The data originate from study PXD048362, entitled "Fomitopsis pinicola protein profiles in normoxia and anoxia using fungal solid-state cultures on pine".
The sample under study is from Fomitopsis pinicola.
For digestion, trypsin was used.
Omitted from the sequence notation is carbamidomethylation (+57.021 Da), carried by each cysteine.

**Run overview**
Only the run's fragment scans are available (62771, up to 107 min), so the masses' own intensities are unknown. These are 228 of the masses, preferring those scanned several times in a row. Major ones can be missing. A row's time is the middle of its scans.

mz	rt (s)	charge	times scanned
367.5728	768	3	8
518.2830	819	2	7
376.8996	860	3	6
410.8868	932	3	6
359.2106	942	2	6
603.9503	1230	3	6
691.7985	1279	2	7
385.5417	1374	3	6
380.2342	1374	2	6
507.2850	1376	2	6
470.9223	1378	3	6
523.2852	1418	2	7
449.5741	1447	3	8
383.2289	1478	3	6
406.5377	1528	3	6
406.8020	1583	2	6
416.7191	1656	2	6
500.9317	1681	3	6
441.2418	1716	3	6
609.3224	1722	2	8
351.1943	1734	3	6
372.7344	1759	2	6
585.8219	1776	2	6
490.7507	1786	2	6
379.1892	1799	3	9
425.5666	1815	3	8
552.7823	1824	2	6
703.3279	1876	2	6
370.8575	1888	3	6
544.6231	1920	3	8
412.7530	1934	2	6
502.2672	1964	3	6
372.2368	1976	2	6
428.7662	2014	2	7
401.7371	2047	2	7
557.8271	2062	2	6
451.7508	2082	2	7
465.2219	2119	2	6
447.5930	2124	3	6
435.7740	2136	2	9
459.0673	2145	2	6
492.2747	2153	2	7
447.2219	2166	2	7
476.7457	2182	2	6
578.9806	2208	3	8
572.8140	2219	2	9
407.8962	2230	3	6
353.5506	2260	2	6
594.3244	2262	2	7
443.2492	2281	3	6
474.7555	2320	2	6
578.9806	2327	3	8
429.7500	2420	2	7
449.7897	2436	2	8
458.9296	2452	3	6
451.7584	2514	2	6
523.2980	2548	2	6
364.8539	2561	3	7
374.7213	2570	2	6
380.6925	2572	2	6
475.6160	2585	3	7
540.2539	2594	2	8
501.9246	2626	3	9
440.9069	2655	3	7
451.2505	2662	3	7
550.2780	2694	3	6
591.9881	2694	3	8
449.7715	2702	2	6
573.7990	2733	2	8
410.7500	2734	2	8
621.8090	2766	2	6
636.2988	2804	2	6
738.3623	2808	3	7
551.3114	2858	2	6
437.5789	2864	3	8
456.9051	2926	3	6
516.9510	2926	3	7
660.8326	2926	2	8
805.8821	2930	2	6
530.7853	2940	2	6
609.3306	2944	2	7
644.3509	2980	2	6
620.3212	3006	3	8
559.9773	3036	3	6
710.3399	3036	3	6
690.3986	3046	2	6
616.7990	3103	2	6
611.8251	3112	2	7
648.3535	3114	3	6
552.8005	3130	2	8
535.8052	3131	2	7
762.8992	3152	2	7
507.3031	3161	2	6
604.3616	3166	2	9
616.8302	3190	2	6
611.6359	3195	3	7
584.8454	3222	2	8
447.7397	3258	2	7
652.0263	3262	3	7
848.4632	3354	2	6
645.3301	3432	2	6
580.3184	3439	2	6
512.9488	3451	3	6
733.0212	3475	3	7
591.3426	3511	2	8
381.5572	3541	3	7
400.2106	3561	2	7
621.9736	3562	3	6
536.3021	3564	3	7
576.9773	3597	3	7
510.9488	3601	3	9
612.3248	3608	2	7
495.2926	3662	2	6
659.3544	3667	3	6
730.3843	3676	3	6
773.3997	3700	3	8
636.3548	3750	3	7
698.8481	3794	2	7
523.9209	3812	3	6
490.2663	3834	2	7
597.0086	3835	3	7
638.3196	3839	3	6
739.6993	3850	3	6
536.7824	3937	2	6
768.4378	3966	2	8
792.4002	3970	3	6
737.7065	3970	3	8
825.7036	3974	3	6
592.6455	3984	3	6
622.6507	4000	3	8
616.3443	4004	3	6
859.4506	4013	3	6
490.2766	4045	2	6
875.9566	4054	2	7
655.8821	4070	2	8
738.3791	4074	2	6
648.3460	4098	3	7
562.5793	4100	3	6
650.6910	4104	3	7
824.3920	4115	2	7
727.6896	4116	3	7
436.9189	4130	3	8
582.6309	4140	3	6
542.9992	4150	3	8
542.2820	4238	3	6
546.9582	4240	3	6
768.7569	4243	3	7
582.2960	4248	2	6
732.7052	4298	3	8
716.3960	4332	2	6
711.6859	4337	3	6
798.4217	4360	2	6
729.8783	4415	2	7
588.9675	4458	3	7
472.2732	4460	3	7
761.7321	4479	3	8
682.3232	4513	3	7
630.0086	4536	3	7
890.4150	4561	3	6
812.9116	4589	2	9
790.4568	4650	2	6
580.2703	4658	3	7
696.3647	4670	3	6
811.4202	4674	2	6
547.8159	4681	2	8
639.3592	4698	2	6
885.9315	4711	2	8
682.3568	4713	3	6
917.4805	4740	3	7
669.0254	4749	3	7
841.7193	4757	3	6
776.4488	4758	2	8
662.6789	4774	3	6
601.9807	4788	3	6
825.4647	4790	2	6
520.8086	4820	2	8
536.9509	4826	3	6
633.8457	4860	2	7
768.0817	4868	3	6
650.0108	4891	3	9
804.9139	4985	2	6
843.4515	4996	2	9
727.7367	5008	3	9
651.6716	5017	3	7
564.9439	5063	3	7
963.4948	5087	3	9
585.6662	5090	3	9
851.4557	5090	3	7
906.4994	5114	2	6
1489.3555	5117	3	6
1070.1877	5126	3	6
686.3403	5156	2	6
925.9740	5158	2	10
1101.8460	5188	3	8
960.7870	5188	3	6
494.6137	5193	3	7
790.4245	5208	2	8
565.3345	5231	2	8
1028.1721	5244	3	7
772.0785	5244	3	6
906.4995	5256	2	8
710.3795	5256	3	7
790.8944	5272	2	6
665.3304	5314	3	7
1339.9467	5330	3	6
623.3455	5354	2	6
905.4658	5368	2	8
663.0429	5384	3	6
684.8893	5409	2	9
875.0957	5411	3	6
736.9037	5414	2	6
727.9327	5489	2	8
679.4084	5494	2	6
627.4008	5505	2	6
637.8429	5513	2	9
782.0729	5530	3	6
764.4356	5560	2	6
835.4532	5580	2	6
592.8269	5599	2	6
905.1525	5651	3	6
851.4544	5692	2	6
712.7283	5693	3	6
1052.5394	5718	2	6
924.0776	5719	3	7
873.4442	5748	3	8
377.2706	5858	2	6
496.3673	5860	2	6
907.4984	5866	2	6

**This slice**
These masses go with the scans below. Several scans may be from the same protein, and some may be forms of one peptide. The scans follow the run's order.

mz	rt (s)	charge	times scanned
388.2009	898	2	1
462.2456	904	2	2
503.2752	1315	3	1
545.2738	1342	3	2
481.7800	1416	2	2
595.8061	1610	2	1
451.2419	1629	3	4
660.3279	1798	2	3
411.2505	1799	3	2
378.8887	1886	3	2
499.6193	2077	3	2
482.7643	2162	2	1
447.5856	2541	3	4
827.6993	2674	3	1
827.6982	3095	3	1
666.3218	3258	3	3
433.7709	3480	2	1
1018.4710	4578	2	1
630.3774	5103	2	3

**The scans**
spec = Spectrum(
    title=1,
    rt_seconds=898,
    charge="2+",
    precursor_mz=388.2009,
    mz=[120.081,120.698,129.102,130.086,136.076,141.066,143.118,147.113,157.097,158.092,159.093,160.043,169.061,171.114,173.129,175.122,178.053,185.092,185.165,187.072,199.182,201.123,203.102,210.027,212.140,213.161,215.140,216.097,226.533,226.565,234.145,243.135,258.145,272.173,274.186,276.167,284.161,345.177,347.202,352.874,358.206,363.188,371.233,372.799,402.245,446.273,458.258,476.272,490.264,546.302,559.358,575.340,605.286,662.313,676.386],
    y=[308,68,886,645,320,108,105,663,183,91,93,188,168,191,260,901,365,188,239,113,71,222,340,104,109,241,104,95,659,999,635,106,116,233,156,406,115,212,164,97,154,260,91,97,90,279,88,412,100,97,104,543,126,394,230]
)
Best hit: LGDVDTR [0.75]
Marked peaks:
- a2, 143.118
- y1-NH3, 158.092
- b2, 171.114
- y1, 175.122
- a3, 258.145
- y2, 276.167
- y4, 490.264
- y5, 605.286
- y6, 662.313

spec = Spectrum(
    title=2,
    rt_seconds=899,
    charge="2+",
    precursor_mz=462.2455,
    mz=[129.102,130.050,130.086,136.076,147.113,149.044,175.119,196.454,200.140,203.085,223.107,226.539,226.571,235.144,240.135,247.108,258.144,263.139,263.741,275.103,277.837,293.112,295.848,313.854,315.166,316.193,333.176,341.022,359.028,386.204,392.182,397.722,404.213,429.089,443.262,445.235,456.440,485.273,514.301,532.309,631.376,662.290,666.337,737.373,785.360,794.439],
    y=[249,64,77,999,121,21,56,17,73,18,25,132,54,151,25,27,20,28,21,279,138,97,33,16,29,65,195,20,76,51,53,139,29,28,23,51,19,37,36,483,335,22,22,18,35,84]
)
Best hit: [+42.0106]-SYVAKGEK [0.99]
Marked peaks:
- y1-H2O, 129.102
- b1, 130.050
- y1-NH3, 130.086
- imm. Y, 136.076
- y1, 147.113
- internal AK, 200.140
- internal YV-CO, 235.144
- y2-H2O, 258.144
- internal YV, 263.139
- b2-H2O, 275.103
- b2, 293.112
- y3-H2O, 315.166
- y6^2, 316.193
- y3, 333.176
- internal AKGE, 386.204
- b3, 392.182
- y7^2, 397.722
- y4-H2O, 443.262
- y5-H2O, 514.301
- y5, 532.309
- y6, 631.376
- y7, 794.439

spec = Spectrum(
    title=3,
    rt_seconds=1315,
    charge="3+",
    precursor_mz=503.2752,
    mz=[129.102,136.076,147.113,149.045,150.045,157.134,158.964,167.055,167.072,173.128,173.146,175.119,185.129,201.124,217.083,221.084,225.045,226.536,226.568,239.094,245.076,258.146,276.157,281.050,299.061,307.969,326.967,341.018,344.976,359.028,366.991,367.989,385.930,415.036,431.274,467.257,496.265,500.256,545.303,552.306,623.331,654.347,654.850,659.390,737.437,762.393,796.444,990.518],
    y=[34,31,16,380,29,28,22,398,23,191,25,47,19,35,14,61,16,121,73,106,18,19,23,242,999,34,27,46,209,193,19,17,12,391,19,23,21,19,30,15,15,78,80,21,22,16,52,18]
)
Best hit: SIGFIGHHLDQKR [0.90]
Marked peaks:
- a2, 173.128
- y1, 175.119
- b2, 201.124
- b3, 258.146
- y3, 431.274
- y7^2, 467.257
- y9^2, 552.306
- y11^2, 654.347
- y11^2+i, 654.850
- y5, 659.390
- y6, 796.444
- y8, 990.518

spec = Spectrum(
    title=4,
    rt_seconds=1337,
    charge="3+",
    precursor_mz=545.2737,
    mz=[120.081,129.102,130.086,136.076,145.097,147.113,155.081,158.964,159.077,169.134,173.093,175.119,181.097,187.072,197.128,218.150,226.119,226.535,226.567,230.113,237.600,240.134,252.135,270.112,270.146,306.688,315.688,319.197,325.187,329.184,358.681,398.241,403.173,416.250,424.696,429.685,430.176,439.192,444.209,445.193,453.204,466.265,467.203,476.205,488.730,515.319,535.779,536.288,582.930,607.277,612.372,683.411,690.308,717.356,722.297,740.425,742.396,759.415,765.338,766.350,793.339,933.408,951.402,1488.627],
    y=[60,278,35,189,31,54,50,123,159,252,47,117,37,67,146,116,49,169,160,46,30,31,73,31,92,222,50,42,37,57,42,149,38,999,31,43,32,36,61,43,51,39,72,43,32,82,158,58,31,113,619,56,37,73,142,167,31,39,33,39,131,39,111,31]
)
Best hit: GEKEYDATGAPVPTAK [0.99]
Marked peaks:
- y1-H2O, 129.102
- y1-NH3, 130.086
- imm. Y, 136.076
- internal AT-CO, 145.097
- y1, 147.113
- internal AT-H2O, 155.081
- a2, 159.077
- internal PV-CO, 169.134
- internal AT, 173.093
- b2, 187.072
- internal PV, 197.128
- y2, 218.150
- internal GAP, 226.119
- internal ATG, 230.113
- internal PTA-H2O, 252.135
- internal PTA, 270.146
- y6^2, 306.688
- y3, 319.197
- internal GAPV, 325.187
- y4-H2O, 398.241
- y4, 416.250
- b4, 444.209
- internal PVPTA, 466.265
- b9-H2O^2, 467.203
- b9^2, 476.205
- y5, 515.319
- b5, 607.277
- y6, 612.372
- y7, 683.411
- b6, 722.297
- y8, 740.425
- a7, 765.338
- b7, 793.339
- b9-H2O, 933.408
- b9, 951.402

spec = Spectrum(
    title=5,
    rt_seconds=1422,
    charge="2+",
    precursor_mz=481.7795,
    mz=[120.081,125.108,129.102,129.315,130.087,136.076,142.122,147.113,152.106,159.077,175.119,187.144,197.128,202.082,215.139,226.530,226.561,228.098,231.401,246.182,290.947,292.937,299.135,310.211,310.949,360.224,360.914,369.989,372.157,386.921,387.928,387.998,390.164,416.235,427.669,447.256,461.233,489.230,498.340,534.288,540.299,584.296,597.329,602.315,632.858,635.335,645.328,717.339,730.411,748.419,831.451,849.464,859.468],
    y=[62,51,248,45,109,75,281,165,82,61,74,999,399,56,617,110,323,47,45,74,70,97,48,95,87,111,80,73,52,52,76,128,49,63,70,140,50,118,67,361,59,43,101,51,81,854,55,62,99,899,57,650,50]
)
Best hit: ITLTSSNVK [0.99]
Marked peaks:
- y1-H2O, 129.102
- y1-NH3, 130.087
- y1, 147.113
- a2, 187.144
- b2-H2O, 197.128
- internal SN, 202.082
- b2, 215.139
- y2, 246.182
- b3-H2O, 310.211
- y3, 360.224
- internal TSSN, 390.164
- y8-H2O^2, 416.235
- y4, 447.256
- y5, 534.288
- y6, 635.335
- y7-H2O, 730.411
- y7, 748.419
- y8-H2O, 831.451
- y8, 849.464

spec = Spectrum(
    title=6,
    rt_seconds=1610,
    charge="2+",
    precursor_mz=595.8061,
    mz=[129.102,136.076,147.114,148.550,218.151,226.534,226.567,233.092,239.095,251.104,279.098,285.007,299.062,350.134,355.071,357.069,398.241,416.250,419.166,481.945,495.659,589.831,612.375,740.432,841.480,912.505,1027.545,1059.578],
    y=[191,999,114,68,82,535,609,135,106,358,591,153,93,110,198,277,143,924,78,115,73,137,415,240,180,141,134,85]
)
Compared with scan 4, this peptide measures about 443.20 Da lighter. Shared peaks include that scan's y1, y2, y4, y6 and y8. Shifted by that mass: that scan's b6 to 279.098 (b2 here), b7 to 350.134 (b3 here).
Best hit: YDATGAPVPTAK [0.99]
Marked peaks:
- y1-H2O, 129.102
- imm. Y, 136.076
- y1, 147.114
- y2, 218.151
- a2, 251.104
- b2, 279.098
- b3, 350.134
- y4-H2O, 398.241
- y4, 416.250
- y6, 612.375
- y8, 740.432
- y9, 841.480
- y10, 912.505
- y11, 1027.545

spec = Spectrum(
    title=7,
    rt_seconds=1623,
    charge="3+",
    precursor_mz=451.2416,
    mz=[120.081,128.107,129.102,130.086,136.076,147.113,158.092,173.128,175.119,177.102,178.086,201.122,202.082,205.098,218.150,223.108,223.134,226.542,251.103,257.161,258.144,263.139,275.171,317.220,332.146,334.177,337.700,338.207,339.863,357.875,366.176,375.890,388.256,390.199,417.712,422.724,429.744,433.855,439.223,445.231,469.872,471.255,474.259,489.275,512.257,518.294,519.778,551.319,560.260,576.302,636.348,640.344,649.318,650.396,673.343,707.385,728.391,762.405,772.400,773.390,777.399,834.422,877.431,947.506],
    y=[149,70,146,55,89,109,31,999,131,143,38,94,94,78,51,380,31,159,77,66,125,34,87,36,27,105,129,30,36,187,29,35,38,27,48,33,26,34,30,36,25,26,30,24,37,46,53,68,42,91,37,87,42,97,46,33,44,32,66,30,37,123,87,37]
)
Compared with scan 3, the neutral mass is about 156.10 Da lighter. Shared peaks include scan 3's b2 and b3. Moved by the same mass, divided by the ion's charge: that scan's y3 to 275.171 (y2 here), y6 to 640.344 (y5 here), y8 to 834.422 (y7 here), y9^2 to 474.259 (y8^2 here), y11^2 to 576.302 (y10^2 here).
Best hit: SIGFIGHHLDQK [0.99]
Marked peaks:
- imm. F, 120.081
- y1-H2O, 129.102
- y1-NH3, 130.086
- y1, 147.113
- a2, 173.128
- internal GF-CO, 177.102
- b2, 201.122
- internal GF, 205.098
- y2-H2O, 257.161
- b3, 258.144
- y2, 275.171
- internal GHH, 332.146
- internal HLD, 366.176
- y3, 390.199
- y7^2, 417.712
- prec-H2O^3, 445.231
- y8^2, 474.259
- b5, 518.294
- y10^2, 576.302
- y5, 640.344
- y6, 777.399
- y7, 834.422
- y8, 947.506

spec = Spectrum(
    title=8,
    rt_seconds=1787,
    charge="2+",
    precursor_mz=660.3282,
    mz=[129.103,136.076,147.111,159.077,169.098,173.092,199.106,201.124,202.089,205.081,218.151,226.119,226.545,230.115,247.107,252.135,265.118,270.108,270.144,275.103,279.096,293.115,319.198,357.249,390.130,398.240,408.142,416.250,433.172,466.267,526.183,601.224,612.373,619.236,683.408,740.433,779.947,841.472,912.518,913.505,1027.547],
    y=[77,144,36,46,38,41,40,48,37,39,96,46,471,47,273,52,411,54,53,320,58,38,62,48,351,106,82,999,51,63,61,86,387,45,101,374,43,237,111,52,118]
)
Relative to scan 6, the neutral mass is about 129.04 Da heavier. Recurring here: that scan's y1, y2, y4, y6, y8, y9, y10 and y11. Shifted by that mass: that scan's b2 to 408.142 (b3 here).
Best hit: EYDATGAPVPTAK [0.99]
Marked peaks:
- y1-H2O, 129.103
- imm. Y, 136.076
- y1, 147.111
- internal TG, 159.077
- internal AP, 169.098
- internal AT, 173.092
- internal PT, 199.106
- y2-NH3, 201.124
- y2, 218.151
- internal GAP, 226.119
- internal ATG, 230.115
- internal PTA-H2O, 252.135
- a2, 265.118
- internal PTA, 270.144
- b2-H2O, 275.103
- internal YD, 279.096
- b2, 293.115
- y3, 319.198
- b3-H2O, 390.130
- y4-H2O, 398.240
- b3, 408.142
- y4, 416.250
- internal PVPTA, 466.267
- y6, 612.373
- b6-H2O, 619.236
- y7, 683.408
- y8, 740.433
- y9, 841.472
- y10, 912.518
- y11, 1027.547

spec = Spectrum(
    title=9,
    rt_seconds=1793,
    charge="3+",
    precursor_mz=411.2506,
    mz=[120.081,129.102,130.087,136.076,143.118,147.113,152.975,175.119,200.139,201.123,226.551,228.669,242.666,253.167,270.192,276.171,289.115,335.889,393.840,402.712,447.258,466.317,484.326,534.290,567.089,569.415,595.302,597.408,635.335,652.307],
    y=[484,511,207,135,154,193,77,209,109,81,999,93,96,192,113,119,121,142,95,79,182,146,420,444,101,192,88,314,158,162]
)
Compared with scan 5, the neutral mass is about 269.19 Da heavier. Shared peaks include scan 5's y1, y4, y5 and y6. Shifted by that mass: that scan's b2 to 484.326 (b4 here).
Best hit: IRITLTSSNVK [0.99]
Marked peaks:
- y1-H2O, 129.102
- y1-NH3, 130.087
- y1, 147.113
- b4^2, 242.666
- b2-NH3, 253.167
- b2, 270.192
- internal SSN, 289.115
- y4, 447.258
- b4-H2O, 466.317
- b4, 484.326
- y5, 534.290
- a5, 569.415
- b5, 597.408
- y6, 635.335

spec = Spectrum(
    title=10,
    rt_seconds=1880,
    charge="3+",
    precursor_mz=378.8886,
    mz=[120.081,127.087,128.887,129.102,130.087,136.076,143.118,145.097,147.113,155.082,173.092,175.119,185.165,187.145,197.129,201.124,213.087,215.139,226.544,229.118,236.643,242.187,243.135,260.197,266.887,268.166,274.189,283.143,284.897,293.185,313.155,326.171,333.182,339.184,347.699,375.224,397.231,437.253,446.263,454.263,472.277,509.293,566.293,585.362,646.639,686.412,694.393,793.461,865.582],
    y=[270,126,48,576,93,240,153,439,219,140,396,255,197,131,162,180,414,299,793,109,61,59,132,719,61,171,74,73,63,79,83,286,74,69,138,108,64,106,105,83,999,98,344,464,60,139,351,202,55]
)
Best hit: VELVKEYVR [0.99]
Marked peaks:
- imm. Y, 136.076
- y1, 175.119
- a2, 201.124
- b2, 229.118
- y2, 274.189
- y5-NH3^2, 339.184
- y5^2, 347.699
- y6^2, 397.231
- y3, 437.253
- y8-H2O^2, 509.293
- y4, 566.293
- y5, 694.393
- y6, 793.461

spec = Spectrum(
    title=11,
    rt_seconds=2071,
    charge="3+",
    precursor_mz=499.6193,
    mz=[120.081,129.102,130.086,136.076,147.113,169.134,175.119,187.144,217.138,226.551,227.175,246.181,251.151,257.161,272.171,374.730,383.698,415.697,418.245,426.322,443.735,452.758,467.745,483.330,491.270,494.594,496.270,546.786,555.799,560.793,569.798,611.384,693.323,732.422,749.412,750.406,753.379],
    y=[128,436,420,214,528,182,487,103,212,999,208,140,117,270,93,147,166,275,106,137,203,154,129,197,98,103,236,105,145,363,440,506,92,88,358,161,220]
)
Best hit: RLIDLHSSSEIVK [0.99]
Marked peaks:
- y1-H2O, 129.102
- y1-NH3, 130.086
- y1, 147.113
- internal LI, 227.175
- y2, 246.181
- internal LH, 251.151
- b6^2, 374.730
- b7^2, 418.245
- y8^2, 443.735
- b8-H2O^2, 452.758
- y9-H2O^2, 491.270
- b9-H2O^2, 496.270
- b10-H2O^2, 560.793
- b10^2, 569.798
- b5, 611.384
- y7, 749.412

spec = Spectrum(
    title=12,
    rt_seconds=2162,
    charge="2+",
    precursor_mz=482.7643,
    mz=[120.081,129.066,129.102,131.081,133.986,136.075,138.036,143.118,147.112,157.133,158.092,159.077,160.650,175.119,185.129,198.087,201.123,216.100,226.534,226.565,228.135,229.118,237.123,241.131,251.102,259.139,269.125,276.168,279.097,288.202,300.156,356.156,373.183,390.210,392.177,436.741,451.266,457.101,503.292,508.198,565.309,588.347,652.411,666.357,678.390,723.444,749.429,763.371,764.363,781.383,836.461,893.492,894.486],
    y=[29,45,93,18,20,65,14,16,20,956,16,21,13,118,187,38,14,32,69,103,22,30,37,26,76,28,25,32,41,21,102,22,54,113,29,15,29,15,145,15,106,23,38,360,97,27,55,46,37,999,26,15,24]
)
Best hit: AGSALNYIR [0.90]
Marked peaks:
- b2, 129.066
- imm. Y, 136.075
- y1-NH3, 158.092
- y1, 175.119
- b3-H2O, 198.087
- b3, 216.100
- b4-H2O, 269.125
- y2, 288.202
- y3, 451.266
- y4, 565.309
- y5, 678.390
- y6, 749.429
- y7, 836.461
Likely co-fragmented peptide: AIDYLNTR, 2+, precursor 483.26. Ions: b2 185.129, y2 276.168, b3 300.156, y3 390.210, y4 503.292, y5 666.357, y6 781.383

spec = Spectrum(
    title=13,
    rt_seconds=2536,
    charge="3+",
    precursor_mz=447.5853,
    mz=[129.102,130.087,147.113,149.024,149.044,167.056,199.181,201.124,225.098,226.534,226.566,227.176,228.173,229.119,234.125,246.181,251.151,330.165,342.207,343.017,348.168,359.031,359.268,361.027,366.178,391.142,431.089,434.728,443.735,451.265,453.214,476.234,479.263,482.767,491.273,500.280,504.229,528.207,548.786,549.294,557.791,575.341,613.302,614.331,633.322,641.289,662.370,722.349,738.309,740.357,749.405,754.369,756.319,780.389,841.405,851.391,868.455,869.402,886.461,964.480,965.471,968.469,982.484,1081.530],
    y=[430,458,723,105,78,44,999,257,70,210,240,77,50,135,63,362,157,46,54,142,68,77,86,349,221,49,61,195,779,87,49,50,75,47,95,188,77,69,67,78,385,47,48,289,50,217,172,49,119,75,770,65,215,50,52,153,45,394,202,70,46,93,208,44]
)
Against scan 11, this peptide measures about 156.10 Da lighter. The peaks in common include that scan's y1, y2, y7 and y8^2.
Best hit: LIDLHSSSEIVK [0.99]
Marked peaks:
- y1-H2O, 129.102
- y1-NH3, 130.087
- y1, 147.113
- a2, 199.181
- internal ID-CO, 201.124
- internal HS, 225.098
- b2, 227.176
- y2-H2O, 228.173
- internal ID, 229.119
- y2, 246.181
- internal LH, 251.151
- internal SEI, 330.165
- b3, 342.207
- y3, 359.268
- internal DLH, 366.178
- y8-H2O^2, 434.728
- y8^2, 443.735
- internal IDLH, 479.263
- y9-H2O^2, 491.273
- y9^2, 500.280
- y10-H2O^2, 548.786
- y10^2, 557.791
- y5, 575.341
- y11^2, 614.331
- y6, 662.370
- y7, 749.405
- y8-H2O, 868.455
- y8, 886.461
- b9-H2O, 964.480
- b9, 982.484

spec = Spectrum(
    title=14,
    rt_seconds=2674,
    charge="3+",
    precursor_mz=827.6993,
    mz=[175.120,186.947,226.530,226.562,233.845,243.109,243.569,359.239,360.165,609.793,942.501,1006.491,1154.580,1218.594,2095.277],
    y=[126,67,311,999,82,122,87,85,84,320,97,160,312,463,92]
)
Best hit: GGQMASEAVNCSAPDTGNM[+15.9949]EVLAR [0.60]
Marked peaks:
- y1, 175.120
- b3, 243.109
- y3, 359.239
- y11^2, 609.793
- y9-CH4SO, 942.501
- y9, 1006.491
- y11-CH4SO, 1154.580
- y11, 1218.594

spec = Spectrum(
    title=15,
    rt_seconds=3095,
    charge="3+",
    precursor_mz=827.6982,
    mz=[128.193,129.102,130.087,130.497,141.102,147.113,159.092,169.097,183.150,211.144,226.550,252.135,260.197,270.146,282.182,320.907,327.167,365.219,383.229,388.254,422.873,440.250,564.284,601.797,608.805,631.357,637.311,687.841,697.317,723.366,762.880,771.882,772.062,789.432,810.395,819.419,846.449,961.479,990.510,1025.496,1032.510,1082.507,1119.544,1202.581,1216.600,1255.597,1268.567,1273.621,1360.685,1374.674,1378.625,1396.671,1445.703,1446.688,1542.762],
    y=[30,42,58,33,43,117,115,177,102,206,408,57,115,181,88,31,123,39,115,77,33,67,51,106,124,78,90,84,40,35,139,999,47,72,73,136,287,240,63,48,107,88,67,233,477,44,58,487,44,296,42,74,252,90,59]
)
Best hit: GGQM[+15.9949]ASEAVNCSAPDTGNMEVLAR [0.60]
Marked peaks:
- y11^2, 601.797
- y12^2, 637.311
- y9, 990.510
- y11, 1202.581
- y12-H2O, 1255.597
- y12, 1273.621
Likely co-fragmented peptide: IPATGPSADGGTGWQIK, 2+, precursor 828.42. Ions: y1 147.113, b2 211.144, y2 260.197, b3 282.182, b4 383.229, y3 388.254, b5 440.250, y5 631.357, b9 810.395, y8 846.449, y9 961.479, b12 1025.496, y10 1032.510, b13 1082.507, y11 1119.544, y12 1216.600, y14 1374.674, y15 1445.703, y16 1542.762

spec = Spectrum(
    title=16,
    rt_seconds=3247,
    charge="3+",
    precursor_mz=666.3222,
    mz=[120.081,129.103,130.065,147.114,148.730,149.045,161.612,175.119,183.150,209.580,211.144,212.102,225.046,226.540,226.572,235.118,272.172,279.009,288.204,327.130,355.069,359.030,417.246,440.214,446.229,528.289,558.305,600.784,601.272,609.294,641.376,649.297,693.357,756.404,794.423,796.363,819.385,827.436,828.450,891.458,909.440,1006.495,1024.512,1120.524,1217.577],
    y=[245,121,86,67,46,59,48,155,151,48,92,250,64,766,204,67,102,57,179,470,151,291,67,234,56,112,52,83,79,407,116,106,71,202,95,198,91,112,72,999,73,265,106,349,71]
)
Best hit: HPADDIFINM[+15.9949]ADIQQPR [0.99]
Marked peaks:
- imm. F, 120.081
- y1, 175.119
- b2, 235.118
- y2, 272.172
- b8-H2O^2, 446.229
- y4, 528.289
- y5, 641.376
- b6, 649.297
- y6, 756.404
- b7, 796.363
- y7, 827.436
- b8, 909.440
- y9-CH4SO, 1024.512

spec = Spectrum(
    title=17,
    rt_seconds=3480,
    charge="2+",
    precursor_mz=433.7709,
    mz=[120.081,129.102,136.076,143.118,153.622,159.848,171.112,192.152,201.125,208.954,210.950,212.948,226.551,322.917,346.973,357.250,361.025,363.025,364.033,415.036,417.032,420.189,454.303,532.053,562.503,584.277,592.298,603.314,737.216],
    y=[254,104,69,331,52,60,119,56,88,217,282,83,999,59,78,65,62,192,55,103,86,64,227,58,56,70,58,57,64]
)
Best hit: GLELPPLK [0.90]
Marked peaks:
- y1-H2O, 129.102
- a2, 143.118
- b2, 171.112
- y3, 357.250
- y4, 454.303

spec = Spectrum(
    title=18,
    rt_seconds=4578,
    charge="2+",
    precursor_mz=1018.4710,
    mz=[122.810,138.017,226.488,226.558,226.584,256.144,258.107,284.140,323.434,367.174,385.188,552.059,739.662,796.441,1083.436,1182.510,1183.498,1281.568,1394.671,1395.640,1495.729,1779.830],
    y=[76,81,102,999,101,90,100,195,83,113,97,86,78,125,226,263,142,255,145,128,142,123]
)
Best hit: EQPWTLVVDDNYGEGSAR [0.90]
Marked peaks:
- b2, 258.107
- internal PWT, 385.188
- y10, 1083.436
- y11, 1182.510
- y12, 1281.568
- y13, 1394.671
- y14, 1495.729

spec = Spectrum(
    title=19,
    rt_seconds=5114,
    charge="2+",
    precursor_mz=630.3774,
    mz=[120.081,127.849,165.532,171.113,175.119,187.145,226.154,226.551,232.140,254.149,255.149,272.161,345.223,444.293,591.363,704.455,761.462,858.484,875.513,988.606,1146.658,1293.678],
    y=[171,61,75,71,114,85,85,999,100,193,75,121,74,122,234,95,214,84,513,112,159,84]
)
Best hit: IGTLNGLFVLGR [0.99]
Marked peaks:
- imm. F, 120.081
- b2, 171.113
- y1, 175.119
- y2, 232.140
- b3-H2O, 254.149
- b3, 272.161
- y3, 345.223
- y4, 444.293
- y5, 591.363
- y6, 704.455
- y7, 761.462
- y8-NH3, 858.484
- y8, 875.513
- y9, 988.606
- y11, 1146.658

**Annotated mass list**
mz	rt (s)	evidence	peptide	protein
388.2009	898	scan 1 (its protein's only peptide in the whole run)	LGDVDTR (uncertain)	ATP-dependent DNA helicase II subunit 2 (S8F8W1), if the peptide is right (rests on one peptide)
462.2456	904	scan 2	[+42.0106]-SYVAKGEK	40S ribosomal protein S20 (A0A165TI18)
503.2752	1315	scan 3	SIGFIGHHLDQKR	ATP citrate synthase (S8F2S2)
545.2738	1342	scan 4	GEKEYDATGAPVPTAK	40S ribosomal protein S20 (A0A165TI18)
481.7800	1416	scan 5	ITLTSSNVK	40S ribosomal protein S20 (A0A165TI18)
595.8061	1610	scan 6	YDATGAPVPTAK	40S ribosomal protein S20 (A0A165TI18)
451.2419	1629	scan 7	SIGFIGHHLDQK	ATP citrate synthase (S8F2S2)
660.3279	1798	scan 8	EYDATGAPVPTAK	40S ribosomal protein S20 (A0A165TI18)
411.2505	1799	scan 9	IRITLTSSNVK	40S ribosomal protein S20 (A0A165TI18)
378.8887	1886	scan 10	VELVKEYVR	ATP citrate synthase (S8F2S2)
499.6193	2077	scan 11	RLIDLHSSSEIVK	40S ribosomal protein S20 (A0A165TI18)
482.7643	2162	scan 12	AGSALNYIR	Aconitate hydratase, mitochondrial (S8G1I2)
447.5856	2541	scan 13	LIDLHSSSEIVK	40S ribosomal protein S20 (A0A165TI18)
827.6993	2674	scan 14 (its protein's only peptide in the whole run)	GGQMASEAVNCSAPDTGNM[+15.9949]EVLAR (uncertain)	Acyl-CoA dehydrogenase NM domain-like protein (A0A165SXG2), if the peptide is right (rests on one peptide)
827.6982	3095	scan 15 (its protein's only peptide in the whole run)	GGQM[+15.9949]ASEAVNCSAPDTGNMEVLAR (uncertain)	Acyl-CoA dehydrogenase NM domain-like protein (A0A165SXG2), if the peptide is right (rests on one peptide)
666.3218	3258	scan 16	HPADDIFINM[+15.9949]ADIQQPR	ATP citrate synthase (S8F2S2)
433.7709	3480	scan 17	GLELPPLK	Aconitate hydratase, mitochondrial (S8G1I2)
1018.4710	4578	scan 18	EQPWTLVVDDNYGEGSAR	Aconitate hydratase, mitochondrial (S8G1I2)
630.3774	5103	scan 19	IGTLNGLFVLGR	ATP citrate synthase (S8F2S2)

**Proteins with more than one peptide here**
- Scans 2, 4, 5, 6, 8, 9, 11 and 13: 8 peptides of 40S ribosomal protein S20 (DAEQUDRAFT_703080, A0A165TI18, Daedalea quercina). These scans cover residues 2-22, 26-36 and 93-105 of its 124 residues.
- Scans 3, 7, 10, 16 and 19: 5 peptides of ATP citrate synthase (FOMPIDRAFT_1136654, S8F2S2, Fomitopsis schrenkii). These scans cover residues 640-648, 707-731 and 739-755 of its 761 residues.
- Scans 12, 17 and 18: 3 peptides of Aconitate hydratase, mitochondrial (FOMPIDRAFT_154300, S8G1I2, Fomitopsis schrenkii). These scans cover residues 586-593, 668-685 and 785-793 of its 799 residues.